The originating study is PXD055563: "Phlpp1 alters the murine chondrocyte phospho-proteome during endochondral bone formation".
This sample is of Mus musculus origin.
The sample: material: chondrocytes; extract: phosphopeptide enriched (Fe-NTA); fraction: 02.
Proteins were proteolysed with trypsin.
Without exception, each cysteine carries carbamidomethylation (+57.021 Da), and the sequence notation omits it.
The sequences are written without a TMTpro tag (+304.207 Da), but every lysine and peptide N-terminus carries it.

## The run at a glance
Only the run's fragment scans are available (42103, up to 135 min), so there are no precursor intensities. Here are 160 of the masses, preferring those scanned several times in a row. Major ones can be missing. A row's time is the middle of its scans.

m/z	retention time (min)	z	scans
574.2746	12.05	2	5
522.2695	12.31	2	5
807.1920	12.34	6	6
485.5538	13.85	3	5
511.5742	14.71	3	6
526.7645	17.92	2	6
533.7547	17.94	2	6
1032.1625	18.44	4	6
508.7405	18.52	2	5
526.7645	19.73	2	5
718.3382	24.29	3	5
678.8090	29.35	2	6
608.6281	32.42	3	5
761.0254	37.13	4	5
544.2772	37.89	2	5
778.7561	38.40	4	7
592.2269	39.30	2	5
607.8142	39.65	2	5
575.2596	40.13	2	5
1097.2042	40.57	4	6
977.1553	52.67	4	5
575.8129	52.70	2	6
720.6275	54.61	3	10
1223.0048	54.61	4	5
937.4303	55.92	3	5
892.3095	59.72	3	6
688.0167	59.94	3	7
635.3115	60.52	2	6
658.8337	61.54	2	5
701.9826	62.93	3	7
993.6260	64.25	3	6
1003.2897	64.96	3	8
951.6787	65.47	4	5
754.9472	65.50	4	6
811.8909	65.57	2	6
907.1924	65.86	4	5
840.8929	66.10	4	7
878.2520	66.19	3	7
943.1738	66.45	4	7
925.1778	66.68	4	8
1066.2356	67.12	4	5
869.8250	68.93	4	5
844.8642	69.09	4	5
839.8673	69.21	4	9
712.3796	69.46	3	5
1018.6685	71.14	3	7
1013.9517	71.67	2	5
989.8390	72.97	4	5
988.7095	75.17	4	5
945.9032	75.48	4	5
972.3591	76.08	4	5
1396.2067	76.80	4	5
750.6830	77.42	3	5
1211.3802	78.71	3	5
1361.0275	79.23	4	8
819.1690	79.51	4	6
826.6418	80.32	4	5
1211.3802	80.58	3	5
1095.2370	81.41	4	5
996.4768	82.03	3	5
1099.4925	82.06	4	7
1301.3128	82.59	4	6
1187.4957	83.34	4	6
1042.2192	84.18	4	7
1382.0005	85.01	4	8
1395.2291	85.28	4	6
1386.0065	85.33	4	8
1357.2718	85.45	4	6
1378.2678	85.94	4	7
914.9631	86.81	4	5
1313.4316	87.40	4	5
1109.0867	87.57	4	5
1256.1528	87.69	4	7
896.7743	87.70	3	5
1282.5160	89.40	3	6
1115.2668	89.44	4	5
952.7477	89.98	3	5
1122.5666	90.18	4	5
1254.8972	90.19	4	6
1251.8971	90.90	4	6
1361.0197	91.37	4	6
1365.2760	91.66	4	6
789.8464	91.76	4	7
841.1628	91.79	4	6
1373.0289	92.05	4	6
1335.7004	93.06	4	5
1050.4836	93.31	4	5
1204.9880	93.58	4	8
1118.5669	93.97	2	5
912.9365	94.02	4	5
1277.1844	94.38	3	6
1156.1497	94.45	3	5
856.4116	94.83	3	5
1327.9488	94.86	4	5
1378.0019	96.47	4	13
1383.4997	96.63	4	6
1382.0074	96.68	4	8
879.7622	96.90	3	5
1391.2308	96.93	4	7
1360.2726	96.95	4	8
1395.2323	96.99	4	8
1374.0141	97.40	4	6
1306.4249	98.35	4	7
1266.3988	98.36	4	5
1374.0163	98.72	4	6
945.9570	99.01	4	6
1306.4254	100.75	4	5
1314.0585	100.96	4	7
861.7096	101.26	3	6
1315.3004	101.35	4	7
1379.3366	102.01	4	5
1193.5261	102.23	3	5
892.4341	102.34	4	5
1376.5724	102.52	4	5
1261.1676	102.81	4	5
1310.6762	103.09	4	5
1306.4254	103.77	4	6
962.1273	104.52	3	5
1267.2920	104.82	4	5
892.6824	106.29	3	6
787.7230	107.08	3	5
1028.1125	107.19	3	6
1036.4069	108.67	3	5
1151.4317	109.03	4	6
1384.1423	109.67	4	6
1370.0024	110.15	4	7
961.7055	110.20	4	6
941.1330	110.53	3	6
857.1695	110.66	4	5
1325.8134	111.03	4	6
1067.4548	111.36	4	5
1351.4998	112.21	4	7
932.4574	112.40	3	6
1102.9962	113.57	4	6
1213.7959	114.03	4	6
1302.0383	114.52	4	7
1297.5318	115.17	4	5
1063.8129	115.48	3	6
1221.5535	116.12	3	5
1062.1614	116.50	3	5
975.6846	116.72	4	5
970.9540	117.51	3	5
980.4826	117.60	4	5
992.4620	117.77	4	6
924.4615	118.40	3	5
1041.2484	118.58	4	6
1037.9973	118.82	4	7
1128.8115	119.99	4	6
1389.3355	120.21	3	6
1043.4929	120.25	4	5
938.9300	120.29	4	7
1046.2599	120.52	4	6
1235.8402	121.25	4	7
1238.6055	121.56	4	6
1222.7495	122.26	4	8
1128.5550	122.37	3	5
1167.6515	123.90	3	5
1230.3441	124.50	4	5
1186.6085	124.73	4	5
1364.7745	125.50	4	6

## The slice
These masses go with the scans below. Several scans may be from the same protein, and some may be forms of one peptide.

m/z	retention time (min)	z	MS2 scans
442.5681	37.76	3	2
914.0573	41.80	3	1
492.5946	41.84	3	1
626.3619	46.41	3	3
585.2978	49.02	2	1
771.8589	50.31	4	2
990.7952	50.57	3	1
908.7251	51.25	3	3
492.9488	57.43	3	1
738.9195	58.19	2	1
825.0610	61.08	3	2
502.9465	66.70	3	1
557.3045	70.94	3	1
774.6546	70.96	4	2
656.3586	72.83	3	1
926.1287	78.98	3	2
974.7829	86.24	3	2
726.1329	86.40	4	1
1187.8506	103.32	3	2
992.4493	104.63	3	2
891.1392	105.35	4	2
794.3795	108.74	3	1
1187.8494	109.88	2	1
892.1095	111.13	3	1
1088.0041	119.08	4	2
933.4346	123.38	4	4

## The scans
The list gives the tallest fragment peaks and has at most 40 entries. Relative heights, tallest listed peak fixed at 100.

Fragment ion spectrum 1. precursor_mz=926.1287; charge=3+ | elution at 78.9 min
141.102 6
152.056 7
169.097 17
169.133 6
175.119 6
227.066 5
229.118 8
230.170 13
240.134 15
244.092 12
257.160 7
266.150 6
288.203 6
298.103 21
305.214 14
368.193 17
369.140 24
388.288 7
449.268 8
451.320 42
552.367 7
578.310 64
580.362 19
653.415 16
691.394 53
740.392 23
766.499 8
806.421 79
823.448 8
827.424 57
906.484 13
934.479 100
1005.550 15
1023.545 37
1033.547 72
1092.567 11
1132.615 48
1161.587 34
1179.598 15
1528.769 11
Plausible peptides:
  GSEIDQVVPAAQSS[Phospho]PVSCEK | 95%
  GSEIDQVVPAAQS[Phospho]SPVSCEK | 5%
Peak labels (first sequence): 934.479: b6, 806.421: b5, 1033.547: b7, 578.310: b3, 827.424: y4, 691.394: b4, 1132.615: b8, 451.320: y1, 1023.545: y6, 740.392: y3, 580.362: y2, 368.193: internal PAAQ, 169.097: internal PA, 240.134: internal PAA, 1005.550: a7, 1179.598: y8-H3PO4, 305.214: tag ion, 906.484: a6, 244.092: internal DQ, 1092.567: y7-H3PO4, 449.268: b2, 229.118: internal ID, 141.102: internal PA-CO

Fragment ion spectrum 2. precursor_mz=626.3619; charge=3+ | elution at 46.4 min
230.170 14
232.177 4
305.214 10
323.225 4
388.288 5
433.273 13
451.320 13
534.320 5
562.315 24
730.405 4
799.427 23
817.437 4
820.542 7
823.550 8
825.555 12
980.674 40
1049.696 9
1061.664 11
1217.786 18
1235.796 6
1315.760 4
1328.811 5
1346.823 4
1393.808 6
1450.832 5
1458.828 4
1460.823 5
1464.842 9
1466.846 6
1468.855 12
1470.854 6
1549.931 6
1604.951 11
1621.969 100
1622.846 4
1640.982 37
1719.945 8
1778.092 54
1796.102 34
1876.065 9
Plausible peptides:
  QEPAS[Phospho]PKK | 99%
Peak labels: 980.674: y3, 562.315: b2, 799.427: b5-H3PO4, 1217.786: y6-H3PO4, 433.273: b1, 451.320: y1, 305.214: tag ion, 1049.696: y4-H3PO4, 534.320: a2, 1346.823: y7-H3PO4, 1315.760: y6, 730.405: b4

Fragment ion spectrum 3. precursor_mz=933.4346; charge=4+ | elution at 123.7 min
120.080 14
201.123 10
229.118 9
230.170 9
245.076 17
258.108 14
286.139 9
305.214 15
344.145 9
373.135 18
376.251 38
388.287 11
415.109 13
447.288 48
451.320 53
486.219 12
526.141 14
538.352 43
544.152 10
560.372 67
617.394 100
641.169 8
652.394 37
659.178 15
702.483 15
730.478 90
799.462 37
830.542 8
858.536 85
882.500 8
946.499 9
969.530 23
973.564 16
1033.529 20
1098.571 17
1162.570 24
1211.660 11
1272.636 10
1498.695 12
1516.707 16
Plausible peptides:
  AALGLQDS[Phospho]DDEDAAVDIDEQIESM[Oxidation]FNSK | 99%
Peak labels: 617.394: b4, 730.478: b5, 858.536: b6, 560.372: b3, 451.320: y1, 447.288: b2, 538.352: y2, 376.251: b1, 799.462: y4, 652.394: y3, 1162.570: y7, 969.530: y6-CH4SO, 1033.529: y6, 373.135: internal DEQ, 1098.571: y7-CH4SO, 245.076: internal DE, 1516.707: b12-H3PO4, 973.564: b7, 702.483: a5, 305.214: tag ion, 258.108: internal EQ, 120.080: immonium F, 486.219: internal IDEQ, 1211.660: y8-CH4SO, 201.123: internal DI-CO, 1272.636: b10-H3PO4, 344.145: internal DID, 286.139: internal AVD, 946.499: y5, 229.118: internal DI, 882.500: y5-CH4SO, 830.542: a6

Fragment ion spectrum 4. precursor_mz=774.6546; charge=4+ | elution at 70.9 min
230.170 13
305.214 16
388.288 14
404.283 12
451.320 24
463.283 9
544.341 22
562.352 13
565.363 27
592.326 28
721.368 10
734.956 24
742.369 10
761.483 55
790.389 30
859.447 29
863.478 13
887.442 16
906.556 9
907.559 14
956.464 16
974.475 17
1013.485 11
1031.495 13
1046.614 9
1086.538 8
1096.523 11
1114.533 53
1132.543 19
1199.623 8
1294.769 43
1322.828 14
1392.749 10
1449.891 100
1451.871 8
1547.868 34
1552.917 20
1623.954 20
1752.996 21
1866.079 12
Plausible peptides:
  SAEES[Phospho]PSGTLEATEKEPVNK | 95%
Peak labels: 761.483: y4, 790.389: b5-H3PO4, 592.326: b3, 565.363: y2, 451.320: y1, 544.341: internal EK-H2O, 1752.996: y10, 1552.917: y8, 1623.954: y9, 1132.543: b9-H3PO4, 974.475: b7-H3PO4, 887.442: b6-H3PO4, 305.214: tag ion, 1322.828: y6, 562.352: internal EK, 1031.495: b8-H3PO4, 1866.079: y11, 721.368: b4, 463.283: b2, 1451.871: y7

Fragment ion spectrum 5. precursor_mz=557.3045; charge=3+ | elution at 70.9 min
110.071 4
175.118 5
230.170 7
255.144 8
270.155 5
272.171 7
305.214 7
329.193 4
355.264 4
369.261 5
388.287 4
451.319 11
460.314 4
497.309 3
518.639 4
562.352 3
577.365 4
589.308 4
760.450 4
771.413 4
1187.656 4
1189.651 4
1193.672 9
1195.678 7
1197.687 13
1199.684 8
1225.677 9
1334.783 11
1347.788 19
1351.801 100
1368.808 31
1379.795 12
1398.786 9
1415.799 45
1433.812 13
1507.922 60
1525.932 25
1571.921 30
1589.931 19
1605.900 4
Plausible peptides:
  KLS[Phospho]FSM[Oxidation]PR | 85%
  KLSFS[Phospho]M[Oxidation]PR | 5%
Peak labels (first sequence): 255.144: y2-NH3, 272.171: y2, 305.214: tag ion, 369.261: b1²⁺, 175.118: y1, 460.314: b3-H3PO4²⁺, 577.365: b5-H3PO4²⁺, 589.308: y5-CH4SO

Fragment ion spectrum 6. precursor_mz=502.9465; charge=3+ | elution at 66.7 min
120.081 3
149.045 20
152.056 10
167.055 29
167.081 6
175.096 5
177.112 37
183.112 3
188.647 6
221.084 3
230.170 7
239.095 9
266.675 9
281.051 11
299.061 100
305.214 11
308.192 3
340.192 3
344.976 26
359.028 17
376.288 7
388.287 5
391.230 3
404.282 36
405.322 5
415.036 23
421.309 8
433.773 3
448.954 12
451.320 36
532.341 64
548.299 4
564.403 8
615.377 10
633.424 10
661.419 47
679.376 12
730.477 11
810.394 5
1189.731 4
Plausible peptides:
  VQM[Oxidation]PS[Phospho]LK | 99%
Peak labels: 532.341: b2, 451.320: y1, 404.282: b1, 679.376: b3, 730.477: y4-H3PO4, 305.214: tag ion, 615.377: b3-CH4SO, 633.424: y3-H3PO4, 564.403: y2, 376.288: a1

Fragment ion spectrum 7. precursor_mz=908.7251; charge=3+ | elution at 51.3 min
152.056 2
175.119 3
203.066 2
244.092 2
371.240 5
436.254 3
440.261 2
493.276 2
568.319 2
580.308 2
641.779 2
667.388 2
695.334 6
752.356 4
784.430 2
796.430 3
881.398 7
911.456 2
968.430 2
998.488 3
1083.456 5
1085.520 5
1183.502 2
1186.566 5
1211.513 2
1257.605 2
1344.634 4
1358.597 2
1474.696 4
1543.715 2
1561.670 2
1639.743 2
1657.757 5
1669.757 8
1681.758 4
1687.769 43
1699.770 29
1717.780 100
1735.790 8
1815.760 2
Plausible peptides:
  MGSDGESDQASATSSDEVQS[Phospho]PVR | 99%
Peak labels: 881.398: b6, 695.334: b4, 1083.456: b8, 1085.520: y10-H3PO4, 1186.566: y11-H3PO4, 371.240: y3, 752.356: b5, 1344.634: y13-H3PO4, 436.254: b1, 175.119: y1, 796.430: y7-H3PO4, 998.488: y9-H3PO4, 580.308: b3, 968.430: b7, 440.261: y4-H3PO4, 911.456: y8-H3PO4, 568.319: y5-H3PO4, 1257.605: y12-H3PO4, 667.388: y6-H3PO4, 493.276: b2, 1183.502: y10, 1211.513: b9

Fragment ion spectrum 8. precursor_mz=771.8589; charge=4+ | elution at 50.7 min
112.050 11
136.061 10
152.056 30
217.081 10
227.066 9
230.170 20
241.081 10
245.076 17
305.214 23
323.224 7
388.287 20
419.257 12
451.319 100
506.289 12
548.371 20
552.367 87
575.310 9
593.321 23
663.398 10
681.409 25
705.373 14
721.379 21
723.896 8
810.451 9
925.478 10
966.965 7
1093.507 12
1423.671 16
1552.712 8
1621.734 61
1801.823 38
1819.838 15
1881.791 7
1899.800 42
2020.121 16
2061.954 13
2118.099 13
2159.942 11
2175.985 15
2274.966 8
Plausible peptides:
  NSSQQEDSSRES[Phospho]PTLEDEETK | 90%
Peak labels: 451.319: y1, 552.367: y2, 1621.734: b12-H3PO4, 1899.800: b14-H2O, 681.409: y3, 593.321: b3, 305.214: tag ion, 721.379: b4, 245.076: internal ED, 1423.671: b10, 1819.838: b14-H3PO4, 2061.954: b16-H3PO4, 419.257: b1, 506.289: b2, 1093.507: b7, 2159.942: b16, 663.398: y3-H2O, 925.478: y5, 217.081: internal ED-CO, 575.310: b3-H2O, 810.451: y4, 227.066: internal ED-H2O, 1552.712: b11, 2274.966: b17, 966.965: b15-H3PO4²⁺

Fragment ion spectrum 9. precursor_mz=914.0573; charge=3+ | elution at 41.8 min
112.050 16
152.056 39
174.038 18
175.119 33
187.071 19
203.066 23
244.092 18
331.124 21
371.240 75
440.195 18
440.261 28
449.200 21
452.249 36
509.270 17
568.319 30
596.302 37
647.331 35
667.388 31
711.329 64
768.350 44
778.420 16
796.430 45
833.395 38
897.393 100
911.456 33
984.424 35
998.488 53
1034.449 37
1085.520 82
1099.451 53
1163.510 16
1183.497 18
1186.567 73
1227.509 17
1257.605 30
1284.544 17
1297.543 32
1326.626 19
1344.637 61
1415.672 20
Relative to scan 7, this peptide measures about 16.00 Da heavier. The peaks in common include that scan's y1, y3 and y10. Shifted by that mass: that scan's b1 to 452.249, b2 to 509.270, b3 to 596.302, b4 to 711.329, b5 to 768.350.
Plausible peptides:
  M[Oxidation]GSDGESDQASATSSDEVQS[Phospho]PVR | 99%
Peak labels: 897.393: b6, 1085.520: y10-H3PO4, 371.240: y3, 1186.567: y11-H3PO4, 711.329: b4, 1344.637: y13-H3PO4, 998.488: y9-H3PO4, 1099.451: b8, 796.430: y7-H3PO4, 768.350: b5, 833.395: b6-CH4SO, 596.302: b3, 452.249: b1, 647.331: b4-CH4SO, 984.424: b7, 175.119: y1, 911.456: y8-H3PO4, 667.388: y6-H3PO4, 1257.605: y12-H3PO4, 440.261: y4-H3PO4, 203.066: internal SD, 331.124: internal SDQ, 1415.672: y14-H3PO4, 187.071: internal GE, 244.092: internal DQ, 1183.497: y10, 1227.509: b9, 509.270: b2, 1284.544: y11, 1163.510: b9-CH4SO

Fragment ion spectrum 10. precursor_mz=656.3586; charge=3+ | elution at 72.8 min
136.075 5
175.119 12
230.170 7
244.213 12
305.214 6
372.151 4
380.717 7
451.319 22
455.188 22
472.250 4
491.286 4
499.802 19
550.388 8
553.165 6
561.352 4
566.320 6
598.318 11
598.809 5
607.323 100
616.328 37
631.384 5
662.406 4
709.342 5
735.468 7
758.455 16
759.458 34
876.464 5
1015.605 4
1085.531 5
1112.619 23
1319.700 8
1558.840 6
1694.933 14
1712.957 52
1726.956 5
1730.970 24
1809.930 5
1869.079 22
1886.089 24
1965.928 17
Plausible peptides:
  TRS[Phospho]EINFGQVK | 60%
  T[Phospho]RSEINFGQVK | 30%
Peak labels (first sequence): 451.319: y1, 550.388: y2, 1319.700: b9-H3PO4, 735.468: y4, 380.717: b4-H3PO4²⁺, 305.214: tag ion, 631.384: b3-H3PO4, 1085.531: b6, 709.342: b9²⁺

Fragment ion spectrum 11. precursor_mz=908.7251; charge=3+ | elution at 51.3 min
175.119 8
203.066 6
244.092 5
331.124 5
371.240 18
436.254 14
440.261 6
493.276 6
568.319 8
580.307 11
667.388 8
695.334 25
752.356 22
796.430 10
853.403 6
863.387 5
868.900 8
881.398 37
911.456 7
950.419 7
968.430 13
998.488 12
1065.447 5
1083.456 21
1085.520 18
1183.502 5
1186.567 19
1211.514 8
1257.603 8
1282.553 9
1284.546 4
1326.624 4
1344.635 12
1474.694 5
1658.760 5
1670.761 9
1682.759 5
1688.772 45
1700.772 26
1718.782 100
The same precursor as scan 7 and at about the same time. Recurring here: that scan's b5, b6, b7, b8, b9, y1, y3 and y10.
Plausible peptides:
  MGSDGESDQASATSSDEVQS[Phospho]PVR | 99%
Peak labels: 881.398: b6, 695.334: b4, 752.356: b5, 1083.456: b8, 1186.567: y11-H3PO4, 371.240: y3, 1085.520: y10-H3PO4, 436.254: b1, 968.430: b7, 1344.635: y13-H3PO4, 998.488: y9-H3PO4, 580.307: b3, 796.430: y7-H3PO4, 1282.553: b10, 175.119: y1, 568.319: y5-H3PO4, 1211.514: b9, 1257.603: y12-H3PO4, 667.388: y6-H3PO4, 950.419: b7-H2O, 911.456: y8-H3PO4, 203.066: internal SD, 440.261: y4-H3PO4, 853.403: a6, 493.276: b2, 1658.760: y16-H3PO4, 1183.502: y10, 1065.447: b8-H2O, 331.124: internal SDQ, 244.092: internal DQ, 863.387: b6-H2O, 1284.546: y11

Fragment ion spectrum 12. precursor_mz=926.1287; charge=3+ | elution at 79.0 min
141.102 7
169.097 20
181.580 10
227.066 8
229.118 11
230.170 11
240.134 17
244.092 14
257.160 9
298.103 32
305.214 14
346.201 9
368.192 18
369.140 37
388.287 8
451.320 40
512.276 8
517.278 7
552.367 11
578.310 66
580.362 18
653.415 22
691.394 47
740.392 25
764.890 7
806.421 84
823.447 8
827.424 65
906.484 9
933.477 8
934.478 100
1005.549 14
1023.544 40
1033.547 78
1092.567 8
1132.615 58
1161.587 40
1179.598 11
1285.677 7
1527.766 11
The same precursor as scan 1 and at about the same time. Shared peaks include that scan's b6, b7, b8, y1, y2, y3, y4 and y6.
Plausible peptides:
  GSEIDQVVPAAQSS[Phospho]PVSCEK | 90%
  GSEIDQVVPAAQS[Phospho]SPVSCEK | 10%
Peak labels (first sequence): 934.478: b6, 806.421: b5, 1033.547: b7, 578.310: b3, 827.424: y4, 1132.615: b8, 691.394: b4, 451.320: y1, 1023.544: y6, 740.392: y3, 169.097: internal PA, 368.192: internal PAAQ, 580.362: y2, 240.134: internal PAA, 244.092: internal DQ, 1005.549: a7, 305.214: tag ion, 1179.598: y8-H3PO4, 229.118: internal ID, 906.484: a6, 1092.567: y7-H3PO4, 512.276: y6²⁺, 141.102: internal PA-CO

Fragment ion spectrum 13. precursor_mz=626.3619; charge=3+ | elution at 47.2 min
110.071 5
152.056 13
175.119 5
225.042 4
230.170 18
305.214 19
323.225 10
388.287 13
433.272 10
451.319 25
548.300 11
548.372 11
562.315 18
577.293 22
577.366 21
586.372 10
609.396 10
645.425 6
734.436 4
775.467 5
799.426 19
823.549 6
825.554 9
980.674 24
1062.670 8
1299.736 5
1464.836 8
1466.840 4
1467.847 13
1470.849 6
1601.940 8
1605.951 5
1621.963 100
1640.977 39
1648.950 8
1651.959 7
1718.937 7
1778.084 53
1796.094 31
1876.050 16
Same precursor as scan 2. The peaks in common include that scan's b1, b2, y1 and y3.
Plausible peptides:
  QEPAS[Phospho]PKK | 99%
Peak labels: 451.319: y1, 980.674: y3, 305.214: tag ion, 799.426: b5-H3PO4, 562.315: b2, 609.396: y6-H3PO4²⁺, 433.272: b1

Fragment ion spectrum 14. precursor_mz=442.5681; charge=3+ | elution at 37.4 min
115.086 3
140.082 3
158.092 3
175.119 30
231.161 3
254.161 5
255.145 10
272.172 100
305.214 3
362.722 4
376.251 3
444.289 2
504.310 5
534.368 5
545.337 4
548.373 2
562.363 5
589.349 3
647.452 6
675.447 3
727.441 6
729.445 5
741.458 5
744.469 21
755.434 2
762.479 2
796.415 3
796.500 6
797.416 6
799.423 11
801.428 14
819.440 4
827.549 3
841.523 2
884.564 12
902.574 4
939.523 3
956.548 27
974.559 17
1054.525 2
Plausible peptides:
  RTLS[Phospho]PDPR | 99%
Peak labels: 272.172: y2, 175.119: y1, 956.548: b6-H3PO4, 744.469: b4-H3PO4, 255.145: y2-NH3, 647.452: a3, 534.368: a2, 562.363: b2, 254.161: y2-H2O, 545.337: b2-NH3, 675.447: b3, 158.092: y1-NH3, 305.214: tag ion, 231.161: b1²⁺, 841.523: b5-H3PO4, 1054.525: b6

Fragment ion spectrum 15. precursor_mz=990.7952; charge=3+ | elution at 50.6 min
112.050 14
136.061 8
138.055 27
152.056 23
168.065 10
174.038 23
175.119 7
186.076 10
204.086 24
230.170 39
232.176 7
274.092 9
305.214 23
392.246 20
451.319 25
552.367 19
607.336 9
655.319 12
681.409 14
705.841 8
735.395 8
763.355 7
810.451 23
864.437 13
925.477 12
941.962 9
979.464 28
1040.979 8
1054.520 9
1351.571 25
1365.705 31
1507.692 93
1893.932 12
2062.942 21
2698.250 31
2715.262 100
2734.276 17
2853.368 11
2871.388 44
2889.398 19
Against scan 8, the neutral mass is about 114.04 Da lighter. Recurring here: that scan's y1, y2, y3, y4 and y5. Moved by the same mass: scan 8's b2 to 392.246 (b1 here), b4 to 607.336 (b3 here), b7 to 979.464 (b6 here).
Plausible peptides:
  SSQQEDSSRES[Phospho]PTLEDEETK | 90%
  SSQQEDSSRESPT[Phospho]LEDEETK | 5%
Peak labels (first sequence): 1507.692: b11-H3PO4, 1365.705: y9, 979.464: b6, 451.319: y1, 810.451: y4, 305.214: tag ion, 2062.942: b16-H3PO4, 392.246: b1, 552.367: y2, 681.409: y3, 864.437: b5, 1893.932: y14-H3PO4, 925.477: y5, 655.319: b9²⁺, 1054.520: y6, 607.336: b3, 735.395: b4

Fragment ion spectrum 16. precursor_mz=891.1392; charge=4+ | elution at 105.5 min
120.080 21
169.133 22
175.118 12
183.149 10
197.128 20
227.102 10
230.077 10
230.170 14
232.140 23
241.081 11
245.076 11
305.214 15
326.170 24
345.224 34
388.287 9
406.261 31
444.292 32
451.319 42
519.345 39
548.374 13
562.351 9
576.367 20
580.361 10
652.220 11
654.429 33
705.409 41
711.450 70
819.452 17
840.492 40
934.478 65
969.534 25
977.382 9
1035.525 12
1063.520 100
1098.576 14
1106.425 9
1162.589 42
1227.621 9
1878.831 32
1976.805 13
Plausible peptides:
  TIGENDEVPVEPES[Phospho]DS[Phospho]GDEEEEGPIVLGR | 99%
Peak labels: 1063.520: b7, 711.450: y7, 934.478: b6, 1162.589: b8, 705.409: b4, 840.492: y8, 519.345: b2, 345.224: y3, 654.429: y6, 444.292: y4, 406.261: b1, 969.534: y9, 326.170: internal EVP, 232.140: y2, 169.133: internal VP-CO, 197.128: internal VP, 576.367: b3, 819.452: b5, 305.214: tag ion, 1098.576: y10, 1976.805: y18-H3PO4, 548.374: a3, 175.118: y1, 1035.525: a7, 245.076: internal DE, 230.077: internal ND, 227.102: internal EP, 1227.621: y11

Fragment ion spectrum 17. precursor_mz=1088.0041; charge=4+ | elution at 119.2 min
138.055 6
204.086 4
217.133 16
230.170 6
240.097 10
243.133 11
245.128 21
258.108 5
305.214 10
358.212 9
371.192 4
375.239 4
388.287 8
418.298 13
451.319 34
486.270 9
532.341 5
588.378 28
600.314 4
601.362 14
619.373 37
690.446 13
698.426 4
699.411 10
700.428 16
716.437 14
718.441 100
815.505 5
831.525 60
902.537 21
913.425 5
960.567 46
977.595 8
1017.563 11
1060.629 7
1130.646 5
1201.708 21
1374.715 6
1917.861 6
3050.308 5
Plausible peptides:
  LGGSVLEQIPFLQNCEDEDS[Phospho]DEDDELDSVQHK | 99%
Peak labels: 718.441: b5, 831.525: b6, 960.567: b7, 619.373: b4, 451.319: y1, 588.378: y2, 902.537: y5, 245.128: internal PF, 1201.708: b9, 217.133: internal PF-CO, 700.428: b5-H2O, 716.437: y3, 601.362: b4-H2O, 418.298: b1, 690.446: a5, 1017.563: y6, 243.133: internal LE, 699.411: y3-NH3, 240.097: internal EQ-H2O, 305.214: tag ion, 486.270: internal QIPF, 358.212: internal IPF, 1917.861: y14-H3PO4, 1374.715: y9, 815.505: y4, 258.108: internal EQ, 3050.308: y23-H3PO4, 1130.646: y7, 532.341: b3, 371.192: internal LEQ, 698.426: y3-H2O, 600.314: internal PFLQN

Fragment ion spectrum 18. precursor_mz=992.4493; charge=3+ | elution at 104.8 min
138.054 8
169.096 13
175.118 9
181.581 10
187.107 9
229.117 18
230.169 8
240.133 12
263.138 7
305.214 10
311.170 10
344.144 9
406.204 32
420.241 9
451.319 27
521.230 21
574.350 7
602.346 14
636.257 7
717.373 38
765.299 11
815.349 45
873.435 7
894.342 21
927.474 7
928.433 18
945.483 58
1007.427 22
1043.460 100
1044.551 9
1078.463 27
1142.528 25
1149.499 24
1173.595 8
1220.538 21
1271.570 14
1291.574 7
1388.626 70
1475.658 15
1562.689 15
Plausible peptides:
  DS[Phospho]LDLDVEAASSPAAAALEEDDSSGR | 99%
Peak labels: 1043.460: b6, 1388.626: y14, 945.483: b6-H3PO4, 815.349: b4, 717.373: b4-H3PO4, 406.204: y4, 1078.463: y10, 1142.528: b7, 1149.499: y11, 1007.427: y9, 1220.538: y12, 894.342: y8, 521.230: y5, 229.117: internal LD, 928.433: b5, 1475.658: y15, 1562.689: y16, 1271.570: b8, 602.346: b3-H3PO4, 169.096: internal PA, 240.133: internal PAA, 765.299: y7, 311.170: internal PAAA, 305.214: tag ion, 1044.551: b7-H3PO4, 344.144: internal DLD, 175.118: y1, 420.241: b1, 1173.595: b8-H3PO4, 1291.574: y13, 636.257: y6

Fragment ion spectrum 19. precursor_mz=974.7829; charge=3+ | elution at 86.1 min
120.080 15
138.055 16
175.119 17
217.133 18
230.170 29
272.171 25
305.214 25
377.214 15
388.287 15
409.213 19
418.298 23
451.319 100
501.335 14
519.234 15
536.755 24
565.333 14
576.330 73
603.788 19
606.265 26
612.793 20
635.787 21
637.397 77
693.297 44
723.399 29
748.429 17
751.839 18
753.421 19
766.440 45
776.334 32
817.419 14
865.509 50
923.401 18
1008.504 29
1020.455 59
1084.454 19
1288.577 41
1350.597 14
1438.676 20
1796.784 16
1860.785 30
Plausible peptides:
  LM[Oxidation]HDAS[Phospho]DSEVDQDDVVEWK | 95%
Peak labels: 451.319: y1, 637.397: y2, 865.509: y4, 766.440: y3, 1288.577: b9-H3PO4, 1860.785: b14-H3PO4, 305.214: tag ion, 536.755: b7-H3PO4²⁺, 418.298: b1, 409.213: b4²⁺, 753.421: b4-CH4SO, 751.839: b11-H3PO4²⁺, 748.429: y3-H2O, 501.335: b2-CH4SO, 817.419: b4, 565.333: b2

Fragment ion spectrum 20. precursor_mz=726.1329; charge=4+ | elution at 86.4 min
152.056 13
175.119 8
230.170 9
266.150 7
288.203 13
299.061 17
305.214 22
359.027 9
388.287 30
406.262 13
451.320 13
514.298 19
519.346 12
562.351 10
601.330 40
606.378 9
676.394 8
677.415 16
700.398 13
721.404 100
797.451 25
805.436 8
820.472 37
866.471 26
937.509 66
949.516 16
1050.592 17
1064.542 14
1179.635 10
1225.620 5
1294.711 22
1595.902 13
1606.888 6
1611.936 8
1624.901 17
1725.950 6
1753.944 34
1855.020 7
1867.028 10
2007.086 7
Plausible peptides:
  TLSDVEDQKELAS[Phospho]PVSPELR | 99%
Peak labels: 721.404: b4, 937.509: y9-H3PO4, 601.330: y5, 820.472: b5, 1753.944: b10, 866.471: y8-H3PO4, 797.451: y7, 305.214: tag ion, 514.298: y4, 1624.901: b9, 1050.592: y10-H3PO4, 949.516: b6, 1064.542: b7, 288.203: y2, 406.262: b1, 700.398: y6, 519.346: b2, 1867.028: b11, 1179.635: y11-H3PO4, 562.351: internal KE, 606.378: b3, 175.119: y1, 1611.936: y12-H3PO4, 805.436: internal EDQK, 676.394: internal DQK, 1855.020: y14-H3PO4, 2007.086: b13-H3PO4, 1606.888: b9-H2O, 1725.950: a10

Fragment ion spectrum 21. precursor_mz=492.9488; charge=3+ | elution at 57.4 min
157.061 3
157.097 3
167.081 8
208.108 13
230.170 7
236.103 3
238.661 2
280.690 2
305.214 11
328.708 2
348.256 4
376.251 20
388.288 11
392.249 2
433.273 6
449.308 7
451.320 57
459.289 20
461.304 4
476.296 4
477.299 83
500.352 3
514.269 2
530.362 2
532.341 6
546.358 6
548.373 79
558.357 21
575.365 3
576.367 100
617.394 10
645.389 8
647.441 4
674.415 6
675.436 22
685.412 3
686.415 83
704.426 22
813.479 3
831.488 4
Plausible peptides:
  ATVVSS[Phospho]PK | 80%
  ATVVS[Phospho]SPK | 15%
Peak labels (first sequence): 576.367: b3, 477.299: b2, 548.373: y2, 451.320: y1, 704.426: y4-H3PO4, 675.436: b4, 558.357: b3-H2O, 376.251: b1, 459.289: b2-H2O, 305.214: tag ion, 617.394: y3-H3PO4, 449.308: a2, 647.441: a4, 831.488: b6-H3PO4, 348.256: a1, 530.362: y2-H2O

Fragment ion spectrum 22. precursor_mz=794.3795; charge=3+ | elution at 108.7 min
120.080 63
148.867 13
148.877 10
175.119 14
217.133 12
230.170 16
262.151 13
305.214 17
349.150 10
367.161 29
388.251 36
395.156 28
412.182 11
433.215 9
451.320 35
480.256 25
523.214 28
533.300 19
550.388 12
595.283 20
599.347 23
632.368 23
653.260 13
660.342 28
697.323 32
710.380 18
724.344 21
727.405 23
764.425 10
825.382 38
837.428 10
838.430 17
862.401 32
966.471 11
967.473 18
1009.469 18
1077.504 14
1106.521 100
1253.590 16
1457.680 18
Plausible peptides:
  T[Phospho]PNQVGFFPFSDQVGNSR | 99%
Peak labels: 1106.521: y10, 120.080: immonium F, 825.382: b4, 862.401: y8, 697.323: b3, 660.342: y6, 599.347: b3-H3PO4, 727.405: b4-H3PO4, 1457.680: y13, 1009.469: y9, 305.214: tag ion, 1253.590: y11, 175.119: y1, 262.151: y2, 433.215: y4

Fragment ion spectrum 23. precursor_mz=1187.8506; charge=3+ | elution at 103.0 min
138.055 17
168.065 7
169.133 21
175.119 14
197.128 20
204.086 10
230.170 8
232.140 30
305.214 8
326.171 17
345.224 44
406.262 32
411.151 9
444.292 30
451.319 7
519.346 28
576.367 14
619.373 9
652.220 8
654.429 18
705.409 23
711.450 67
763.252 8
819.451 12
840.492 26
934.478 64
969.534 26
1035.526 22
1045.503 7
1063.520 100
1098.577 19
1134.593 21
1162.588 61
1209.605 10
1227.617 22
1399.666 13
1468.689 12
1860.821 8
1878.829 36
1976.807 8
The same neutral mass as scan 16, in a different charge state, but 3 min earlier. Recurring here: scan 16's y3, y4, y6, y7, y8, y9, y10 and y11.
Plausible peptides:
  TIGENDEVPVEPES[Phospho]DS[Phospho]GDEEEEGPIVLGR | 99%
Peak labels: 1063.520: b7, 711.450: y7, 934.478: b6, 1162.588: b8, 345.224: y3, 406.262: b1, 444.292: y4, 232.140: y2, 519.346: b2, 969.534: y9, 840.492: y8, 705.409: b4, 1035.526: a7, 1227.617: y11, 169.133: internal VP-CO, 1134.593: a8, 197.128: internal VP, 1098.577: y10, 654.429: y6, 326.171: internal EVP, 576.367: b3, 175.119: y1, 1399.666: y13, 1468.689: y14-H3PO4, 819.451: b5, 1209.605: y11-H2O, 305.214: tag ion, 1976.807: y18-H3PO4, 1045.503: b7-H2O

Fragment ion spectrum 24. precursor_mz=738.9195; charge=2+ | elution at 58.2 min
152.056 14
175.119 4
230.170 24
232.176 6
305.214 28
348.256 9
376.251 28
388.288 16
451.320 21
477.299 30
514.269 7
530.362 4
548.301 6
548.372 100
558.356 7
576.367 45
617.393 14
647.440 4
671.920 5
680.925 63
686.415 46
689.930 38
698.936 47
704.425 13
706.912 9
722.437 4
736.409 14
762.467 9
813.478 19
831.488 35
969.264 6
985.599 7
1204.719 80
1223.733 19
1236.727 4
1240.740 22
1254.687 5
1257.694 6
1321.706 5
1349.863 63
Plausible peptides:
  ATVVSS[Phospho]PK | 99%
Peak labels: 548.372: y2, 576.367: b3, 689.930: p-H3PO4²⁺, 831.488: b6-H3PO4, 477.299: b2, 376.251: b1, 305.214: tag ion, 451.320: y1, 617.393: y3-H3PO4, 704.425: y4-H3PO4, 762.467: b5, 348.256: a1, 558.356: b3-H2O, 530.362: y2-H2O

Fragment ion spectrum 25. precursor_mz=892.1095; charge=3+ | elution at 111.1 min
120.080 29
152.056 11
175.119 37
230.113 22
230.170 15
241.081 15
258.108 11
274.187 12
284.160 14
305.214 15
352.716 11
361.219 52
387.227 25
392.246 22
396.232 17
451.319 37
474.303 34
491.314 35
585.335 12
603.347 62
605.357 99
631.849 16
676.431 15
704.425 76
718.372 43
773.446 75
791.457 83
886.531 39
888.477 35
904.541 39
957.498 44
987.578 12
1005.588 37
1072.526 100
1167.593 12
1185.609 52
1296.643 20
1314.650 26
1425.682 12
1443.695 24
Plausible peptides:
  SVNVSLTQEELDS[Phospho]GLDELSVR | 99%
Peak labels: 1072.526: y10-H3PO4, 605.357: b3, 791.457: b5, 704.425: b4, 773.446: b5-H2O, 603.347: y5, 361.219: y3, 1185.609: y11-H3PO4, 957.498: y9-H3PO4, 718.372: y6, 886.531: b6-H2O, 904.541: b6, 175.119: y1, 1005.588: b7, 491.314: b2, 888.477: y8, 474.303: y4, 1314.650: y12-H3PO4, 1443.695: y13-H3PO4, 392.246: b1, 230.113: internal TQ, 676.431: a4, 305.214: tag ion, 274.187: y2, 987.578: b7-H2O, 585.335: y5-H2O, 258.108: internal QE

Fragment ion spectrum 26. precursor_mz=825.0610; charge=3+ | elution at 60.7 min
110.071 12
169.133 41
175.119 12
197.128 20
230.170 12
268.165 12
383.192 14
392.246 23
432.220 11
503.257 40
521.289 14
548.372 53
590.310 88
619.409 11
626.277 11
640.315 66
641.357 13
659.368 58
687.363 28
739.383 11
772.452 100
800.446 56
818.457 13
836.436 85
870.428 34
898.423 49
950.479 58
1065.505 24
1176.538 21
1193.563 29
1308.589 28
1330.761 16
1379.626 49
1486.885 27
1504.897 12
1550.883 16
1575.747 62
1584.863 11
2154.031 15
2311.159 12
Plausible peptides:
  SES[Phospho]PIPVADQDNPVHAQER | 99%
Peak labels: 590.310: b3-H3PO4, 836.436: y7, 640.315: y5, 1575.747: y14, 950.479: y8, 800.446: b5-H3PO4, 1379.626: y12, 898.423: b5, 169.133: internal PV-CO, 503.257: y4, 870.428: a5, 1193.563: y10, 687.363: b4-H3PO4, 1308.589: y11, 1065.505: y9, 392.246: b1, 1176.538: y10-NH3, 197.128: internal PV, 383.192: internal PVAD, 521.289: b2, 110.071: immonium H, 175.119: y1, 268.165: internal PVA, 739.383: y6, 626.277: internal PVADQD, 432.220: y3

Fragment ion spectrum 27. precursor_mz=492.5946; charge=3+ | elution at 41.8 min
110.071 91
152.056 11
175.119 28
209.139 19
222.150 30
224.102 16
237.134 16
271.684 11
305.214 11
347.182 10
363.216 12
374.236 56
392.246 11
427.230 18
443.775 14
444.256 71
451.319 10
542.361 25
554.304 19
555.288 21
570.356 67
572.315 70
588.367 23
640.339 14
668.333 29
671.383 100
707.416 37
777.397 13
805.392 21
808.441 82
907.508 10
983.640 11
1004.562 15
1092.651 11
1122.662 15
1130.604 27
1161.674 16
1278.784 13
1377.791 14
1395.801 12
Plausible peptides:
  S[Phospho]PVHVQPTAR | 99%
Peak labels: 671.383: y6, 110.071: immonium H, 808.441: y7, 444.256: y4, 572.315: y5, 570.356: b3-H3PO4, 707.416: b4-H3PO4, 668.333: b3, 175.119: y1, 555.288: y5-NH3, 805.392: b4, 209.139: internal VH-CO, 554.304: y5-H2O, 427.230: y4-NH3, 237.134: internal VH, 1004.562: y9, 640.339: a3, 777.397: a4, 305.214: tag ion, 907.508: y8

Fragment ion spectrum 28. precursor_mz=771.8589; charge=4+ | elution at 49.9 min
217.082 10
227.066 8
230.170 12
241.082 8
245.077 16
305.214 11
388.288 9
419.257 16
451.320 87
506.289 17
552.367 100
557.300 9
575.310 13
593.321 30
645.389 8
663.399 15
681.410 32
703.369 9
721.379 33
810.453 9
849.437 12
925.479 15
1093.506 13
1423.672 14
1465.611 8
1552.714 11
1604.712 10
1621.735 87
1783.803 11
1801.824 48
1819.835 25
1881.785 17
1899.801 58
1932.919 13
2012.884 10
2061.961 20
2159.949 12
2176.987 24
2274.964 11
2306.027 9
The same precursor as scan 8. Recurring here: scan 8's b11, b16, b17, y1, y2, y3, y4 and y5.
Plausible peptides:
  NSSQQEDSSRES[Phospho]PTLEDEETK | 90%
Peak labels: 552.367: y2, 451.320: y1, 1621.735: b12-H3PO4, 1899.801: b14-H2O, 721.379: b4, 681.410: y3, 593.321: b3, 1819.835: b14-H3PO4, 2176.987: b17-H3PO4, 2061.961: b16-H3PO4, 506.289: b2, 419.257: b1, 245.077: internal ED, 663.399: y3-H2O, 925.479: y5, 1423.672: b10, 575.310: b3-H2O, 1093.506: b7, 1932.919: b15-H3PO4, 2159.949: b16, 849.437: b5, 305.214: tag ion, 1552.714: b11, 2274.964: b17, 2012.884: b15-H2O, 217.082: internal ED-CO, 810.453: y4, 703.369: b4-H2O, 2306.027: b18-H3PO4, 227.066: internal ED-H2O

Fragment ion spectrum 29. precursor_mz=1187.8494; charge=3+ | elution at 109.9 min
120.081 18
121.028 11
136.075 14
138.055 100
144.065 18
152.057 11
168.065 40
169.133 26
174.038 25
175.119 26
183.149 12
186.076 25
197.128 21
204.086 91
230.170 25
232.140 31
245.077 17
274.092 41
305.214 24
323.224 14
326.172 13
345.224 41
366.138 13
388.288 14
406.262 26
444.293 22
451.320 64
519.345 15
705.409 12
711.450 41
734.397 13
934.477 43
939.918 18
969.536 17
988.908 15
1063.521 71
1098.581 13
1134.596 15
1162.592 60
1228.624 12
The same neutral mass as scan 16, in a different charge state, but 4 min later. Shared peaks include that scan's b8, y1, y2, y3, y4, y7, y9 and y10.
Plausible peptides:
  TIGENDEVPVEPES[Phospho]DS[Phospho]GDEEEEGPIVLGR | 99%
Peak labels: 1063.521: b7, 1162.592: b8, 934.477: b6, 711.450: y7, 345.224: y3, 232.140: y2, 175.119: y1, 406.262: b1, 305.214: tag ion, 444.293: y4, 969.536: y9, 988.908: y18-H3PO4²⁺, 1134.596: a8, 519.345: b2, 326.172: internal EVP, 1098.581: y10, 705.409: b4

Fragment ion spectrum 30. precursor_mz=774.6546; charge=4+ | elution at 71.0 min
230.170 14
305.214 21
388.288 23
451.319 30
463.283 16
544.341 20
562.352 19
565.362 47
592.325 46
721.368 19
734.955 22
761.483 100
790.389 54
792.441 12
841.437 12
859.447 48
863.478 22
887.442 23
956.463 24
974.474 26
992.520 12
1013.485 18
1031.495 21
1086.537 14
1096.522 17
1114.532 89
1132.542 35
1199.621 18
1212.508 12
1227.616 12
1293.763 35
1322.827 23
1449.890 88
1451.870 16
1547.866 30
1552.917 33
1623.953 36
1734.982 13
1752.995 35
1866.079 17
Same precursor as scan 4 and at about the same time. The peaks in common include scan 4's y2, y4, y6, y7, y8, y9, y10 and y11.
Plausible peptides:
  SAEES[Phospho]PSGTLEATEKEPVNK | 98%
Peak labels: 761.483: y4, 790.389: b5-H3PO4, 565.362: y2, 592.325: b3, 1623.953: y9, 1752.995: y10, 1132.542: b9-H3PO4, 1552.917: y8, 451.319: y1, 974.474: b7-H3PO4, 887.442: b6-H3PO4, 1322.827: y6, 1031.495: b8-H3PO4, 305.214: tag ion, 544.341: internal EK-H2O, 562.352: internal EK, 721.368: b4, 1866.079: y11, 463.283: b2, 1451.870: y7, 1734.982: y10-H2O, 792.441: internal TEKE, 1212.508: b9-H2O

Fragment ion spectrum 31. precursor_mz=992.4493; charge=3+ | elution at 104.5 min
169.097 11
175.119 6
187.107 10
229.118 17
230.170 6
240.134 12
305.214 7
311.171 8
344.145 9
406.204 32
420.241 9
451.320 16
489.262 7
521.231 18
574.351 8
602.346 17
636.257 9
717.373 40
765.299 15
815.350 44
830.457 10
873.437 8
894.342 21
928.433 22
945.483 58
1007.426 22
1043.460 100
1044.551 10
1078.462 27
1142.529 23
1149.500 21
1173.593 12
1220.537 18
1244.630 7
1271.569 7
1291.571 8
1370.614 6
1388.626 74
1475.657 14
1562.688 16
Same precursor as scan 18 and at about the same time. Shared peaks include scan 18's y9, y10, y11, y12, y13, y14, y15 and y16.
Plausible peptides:
  DS[Phospho]LDLDVEAASSPAAAALEEDDSSGR | 99%
Peak labels: 1043.460: b6, 1388.626: y14, 945.483: b6-H3PO4, 815.350: b4, 717.373: b4-H3PO4, 406.204: y4, 1078.462: y10, 1142.529: b7, 928.433: b5, 1007.426: y9, 1149.500: y11, 894.342: y8, 521.231: y5, 1220.537: y12, 602.346: b3-H3PO4, 229.118: internal LD, 1562.688: y16, 765.299: y7, 1475.657: y15, 240.134: internal PAA, 1173.593: b8-H3PO4, 169.097: internal PA, 830.457: b5-H3PO4, 1044.551: b7-H3PO4, 344.145: internal DLD, 420.241: b1, 636.257: y6, 1291.571: y13, 311.171: internal PAAA, 1244.630: b9-H3PO4, 1271.569: b8, 305.214: tag ion, 489.262: b2-H3PO4, 1370.614: y14-H2O, 175.119: y1

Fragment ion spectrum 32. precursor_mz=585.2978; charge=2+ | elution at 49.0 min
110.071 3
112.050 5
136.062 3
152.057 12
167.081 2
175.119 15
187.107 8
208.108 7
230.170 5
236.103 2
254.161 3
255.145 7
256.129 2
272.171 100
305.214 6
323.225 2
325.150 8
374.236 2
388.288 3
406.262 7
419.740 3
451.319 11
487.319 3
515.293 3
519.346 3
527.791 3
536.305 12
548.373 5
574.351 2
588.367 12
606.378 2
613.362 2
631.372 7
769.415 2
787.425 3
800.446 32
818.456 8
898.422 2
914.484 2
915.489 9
Compared with scan 14, the neutral mass is about 156.10 Da lighter. Shared peaks include scan 14's y1 and y2. Shifted by that mass: that scan's b2 to 406.262 (b1 here), b3 to 519.346 (b2 here), b6 to 898.422 (b5 here).
Plausible peptides:
  TLS[Phospho]PDPR | 99%
Peak labels: 272.171: y2, 800.446: b5-H3PO4, 175.119: y1, 536.305: p-H3PO4²⁺, 588.367: b3-H3PO4, 255.145: y2-NH3, 406.262: b1, 305.214: tag ion, 254.161: y2-H2O, 519.346: b2, 898.422: b5

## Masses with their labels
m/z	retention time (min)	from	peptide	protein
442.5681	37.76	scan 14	RTLS[Phospho]PDPR	Parn
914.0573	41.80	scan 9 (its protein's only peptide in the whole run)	M[Oxidation]GSDGESDQASATSSDEVQS[Phospho]PVR	Cdk16 (rests on one peptide)
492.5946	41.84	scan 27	S[Phospho]PVHVQPTAR	Ahnak2
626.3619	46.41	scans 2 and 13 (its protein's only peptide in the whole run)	QEPAS[Phospho]PKK	Ncoa2 (rests on one peptide)
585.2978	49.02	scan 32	TLS[Phospho]PDPR	Parn
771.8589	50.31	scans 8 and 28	NSSQQEDSSRES[Phospho]PTLEDEETK	Rsf1
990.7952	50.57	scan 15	SSQQEDSSRES[Phospho]PTLEDEETK (site uncertain)	Rsf1
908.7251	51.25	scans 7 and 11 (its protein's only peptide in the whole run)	MGSDGESDQASATSSDEVQS[Phospho]PVR	Cdk16 (rests on one peptide)
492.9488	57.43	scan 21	ATVVSS[Phospho]PK (site uncertain)	Znf638
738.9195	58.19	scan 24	ATVVSS[Phospho]PK	Znf638
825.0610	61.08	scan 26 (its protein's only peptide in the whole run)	SES[Phospho]PIPVADQDNPVHAQER	Zbed6 (rests on one peptide)
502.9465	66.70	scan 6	VQM[Oxidation]PS[Phospho]LK	Ahnak2
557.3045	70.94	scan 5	KLS[Phospho]FSM[Oxidation]PR (site uncertain)	Ahnak2
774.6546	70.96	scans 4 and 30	SAEES[Phospho]PSGTLEATEKEPVNK	Znf638
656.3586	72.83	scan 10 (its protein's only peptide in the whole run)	TRS[Phospho]EINFGQVK (site uncertain)	Map4k3 (rests on one peptide)
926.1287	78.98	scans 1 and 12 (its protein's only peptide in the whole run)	GSEIDQVVPAAQSS[Phospho]PVSCEK (site uncertain)	Usp1 (rests on one peptide)
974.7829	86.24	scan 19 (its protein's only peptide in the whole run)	LM[Oxidation]HDAS[Phospho]DSEVDQDDVVEWK	Adnp (rests on one peptide)
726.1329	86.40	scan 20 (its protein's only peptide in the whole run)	TLSDVEDQKELAS[Phospho]PVSPELR	Ubr4 (rests on one peptide)
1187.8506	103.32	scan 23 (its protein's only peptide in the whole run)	TIGENDEVPVEPES[Phospho]DS[Phospho]GDEEEEGPIVLGR	Ddx27 (rests on one peptide)
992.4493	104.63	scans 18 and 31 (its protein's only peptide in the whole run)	DS[Phospho]LDLDVEAASSPAAAALEEDDSSGR	Rmdn3 (rests on one peptide)
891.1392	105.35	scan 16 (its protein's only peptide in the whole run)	TIGENDEVPVEPES[Phospho]DS[Phospho]GDEEEEGPIVLGR	Ddx27 (rests on one peptide)
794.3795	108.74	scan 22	T[Phospho]PNQVGFFPFSDQVGNSR	Ahnak2
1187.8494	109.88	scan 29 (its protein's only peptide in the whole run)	TIGENDEVPVEPES[Phospho]DS[Phospho]GDEEEEGPIVLGR	Ddx27 (rests on one peptide)
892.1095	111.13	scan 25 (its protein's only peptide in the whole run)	SVNVSLTQEELDS[Phospho]GLDELSVR	Pakap (rests on one peptide)
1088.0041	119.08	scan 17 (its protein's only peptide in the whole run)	LGGSVLEQIPFLQNCEDEDS[Phospho]DEDDELDSVQHK	Strn4 (rests on one peptide)
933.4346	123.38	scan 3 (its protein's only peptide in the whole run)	AALGLQDS[Phospho]DDEDAAVDIDEQIESM[Oxidation]FNSK	Ddx46 (rests on one peptide)

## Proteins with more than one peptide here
- Scans 4, 21, 24 and 30: 2 peptides of Zinc finger protein 638 (Znf638, Q61464). These scans cover residues 877-896 and 1395-1402 of its 1960 residues.
- Scans 5, 6, 22 and 27: 4 peptides of AHNAK nucleoprotein 2 (Ahnak2, A0A7N9VR94). These scans cover residues 593-599, 2537-2554, 2764-2771 and 3383-3392 of its 3501 residues.
- Scans 8, 15 and 28: 2 peptides of Remodeling and spacing factor 1 (Rsf1, E9PWW9). These scans cover residues 221-241 of its 1441 residues.
- Scans 14 and 32: 2 peptides of Poly(A)-specific ribonuclease PARN (Parn, Q8VDG3). These scans cover residues 553-560 of its 624 residues.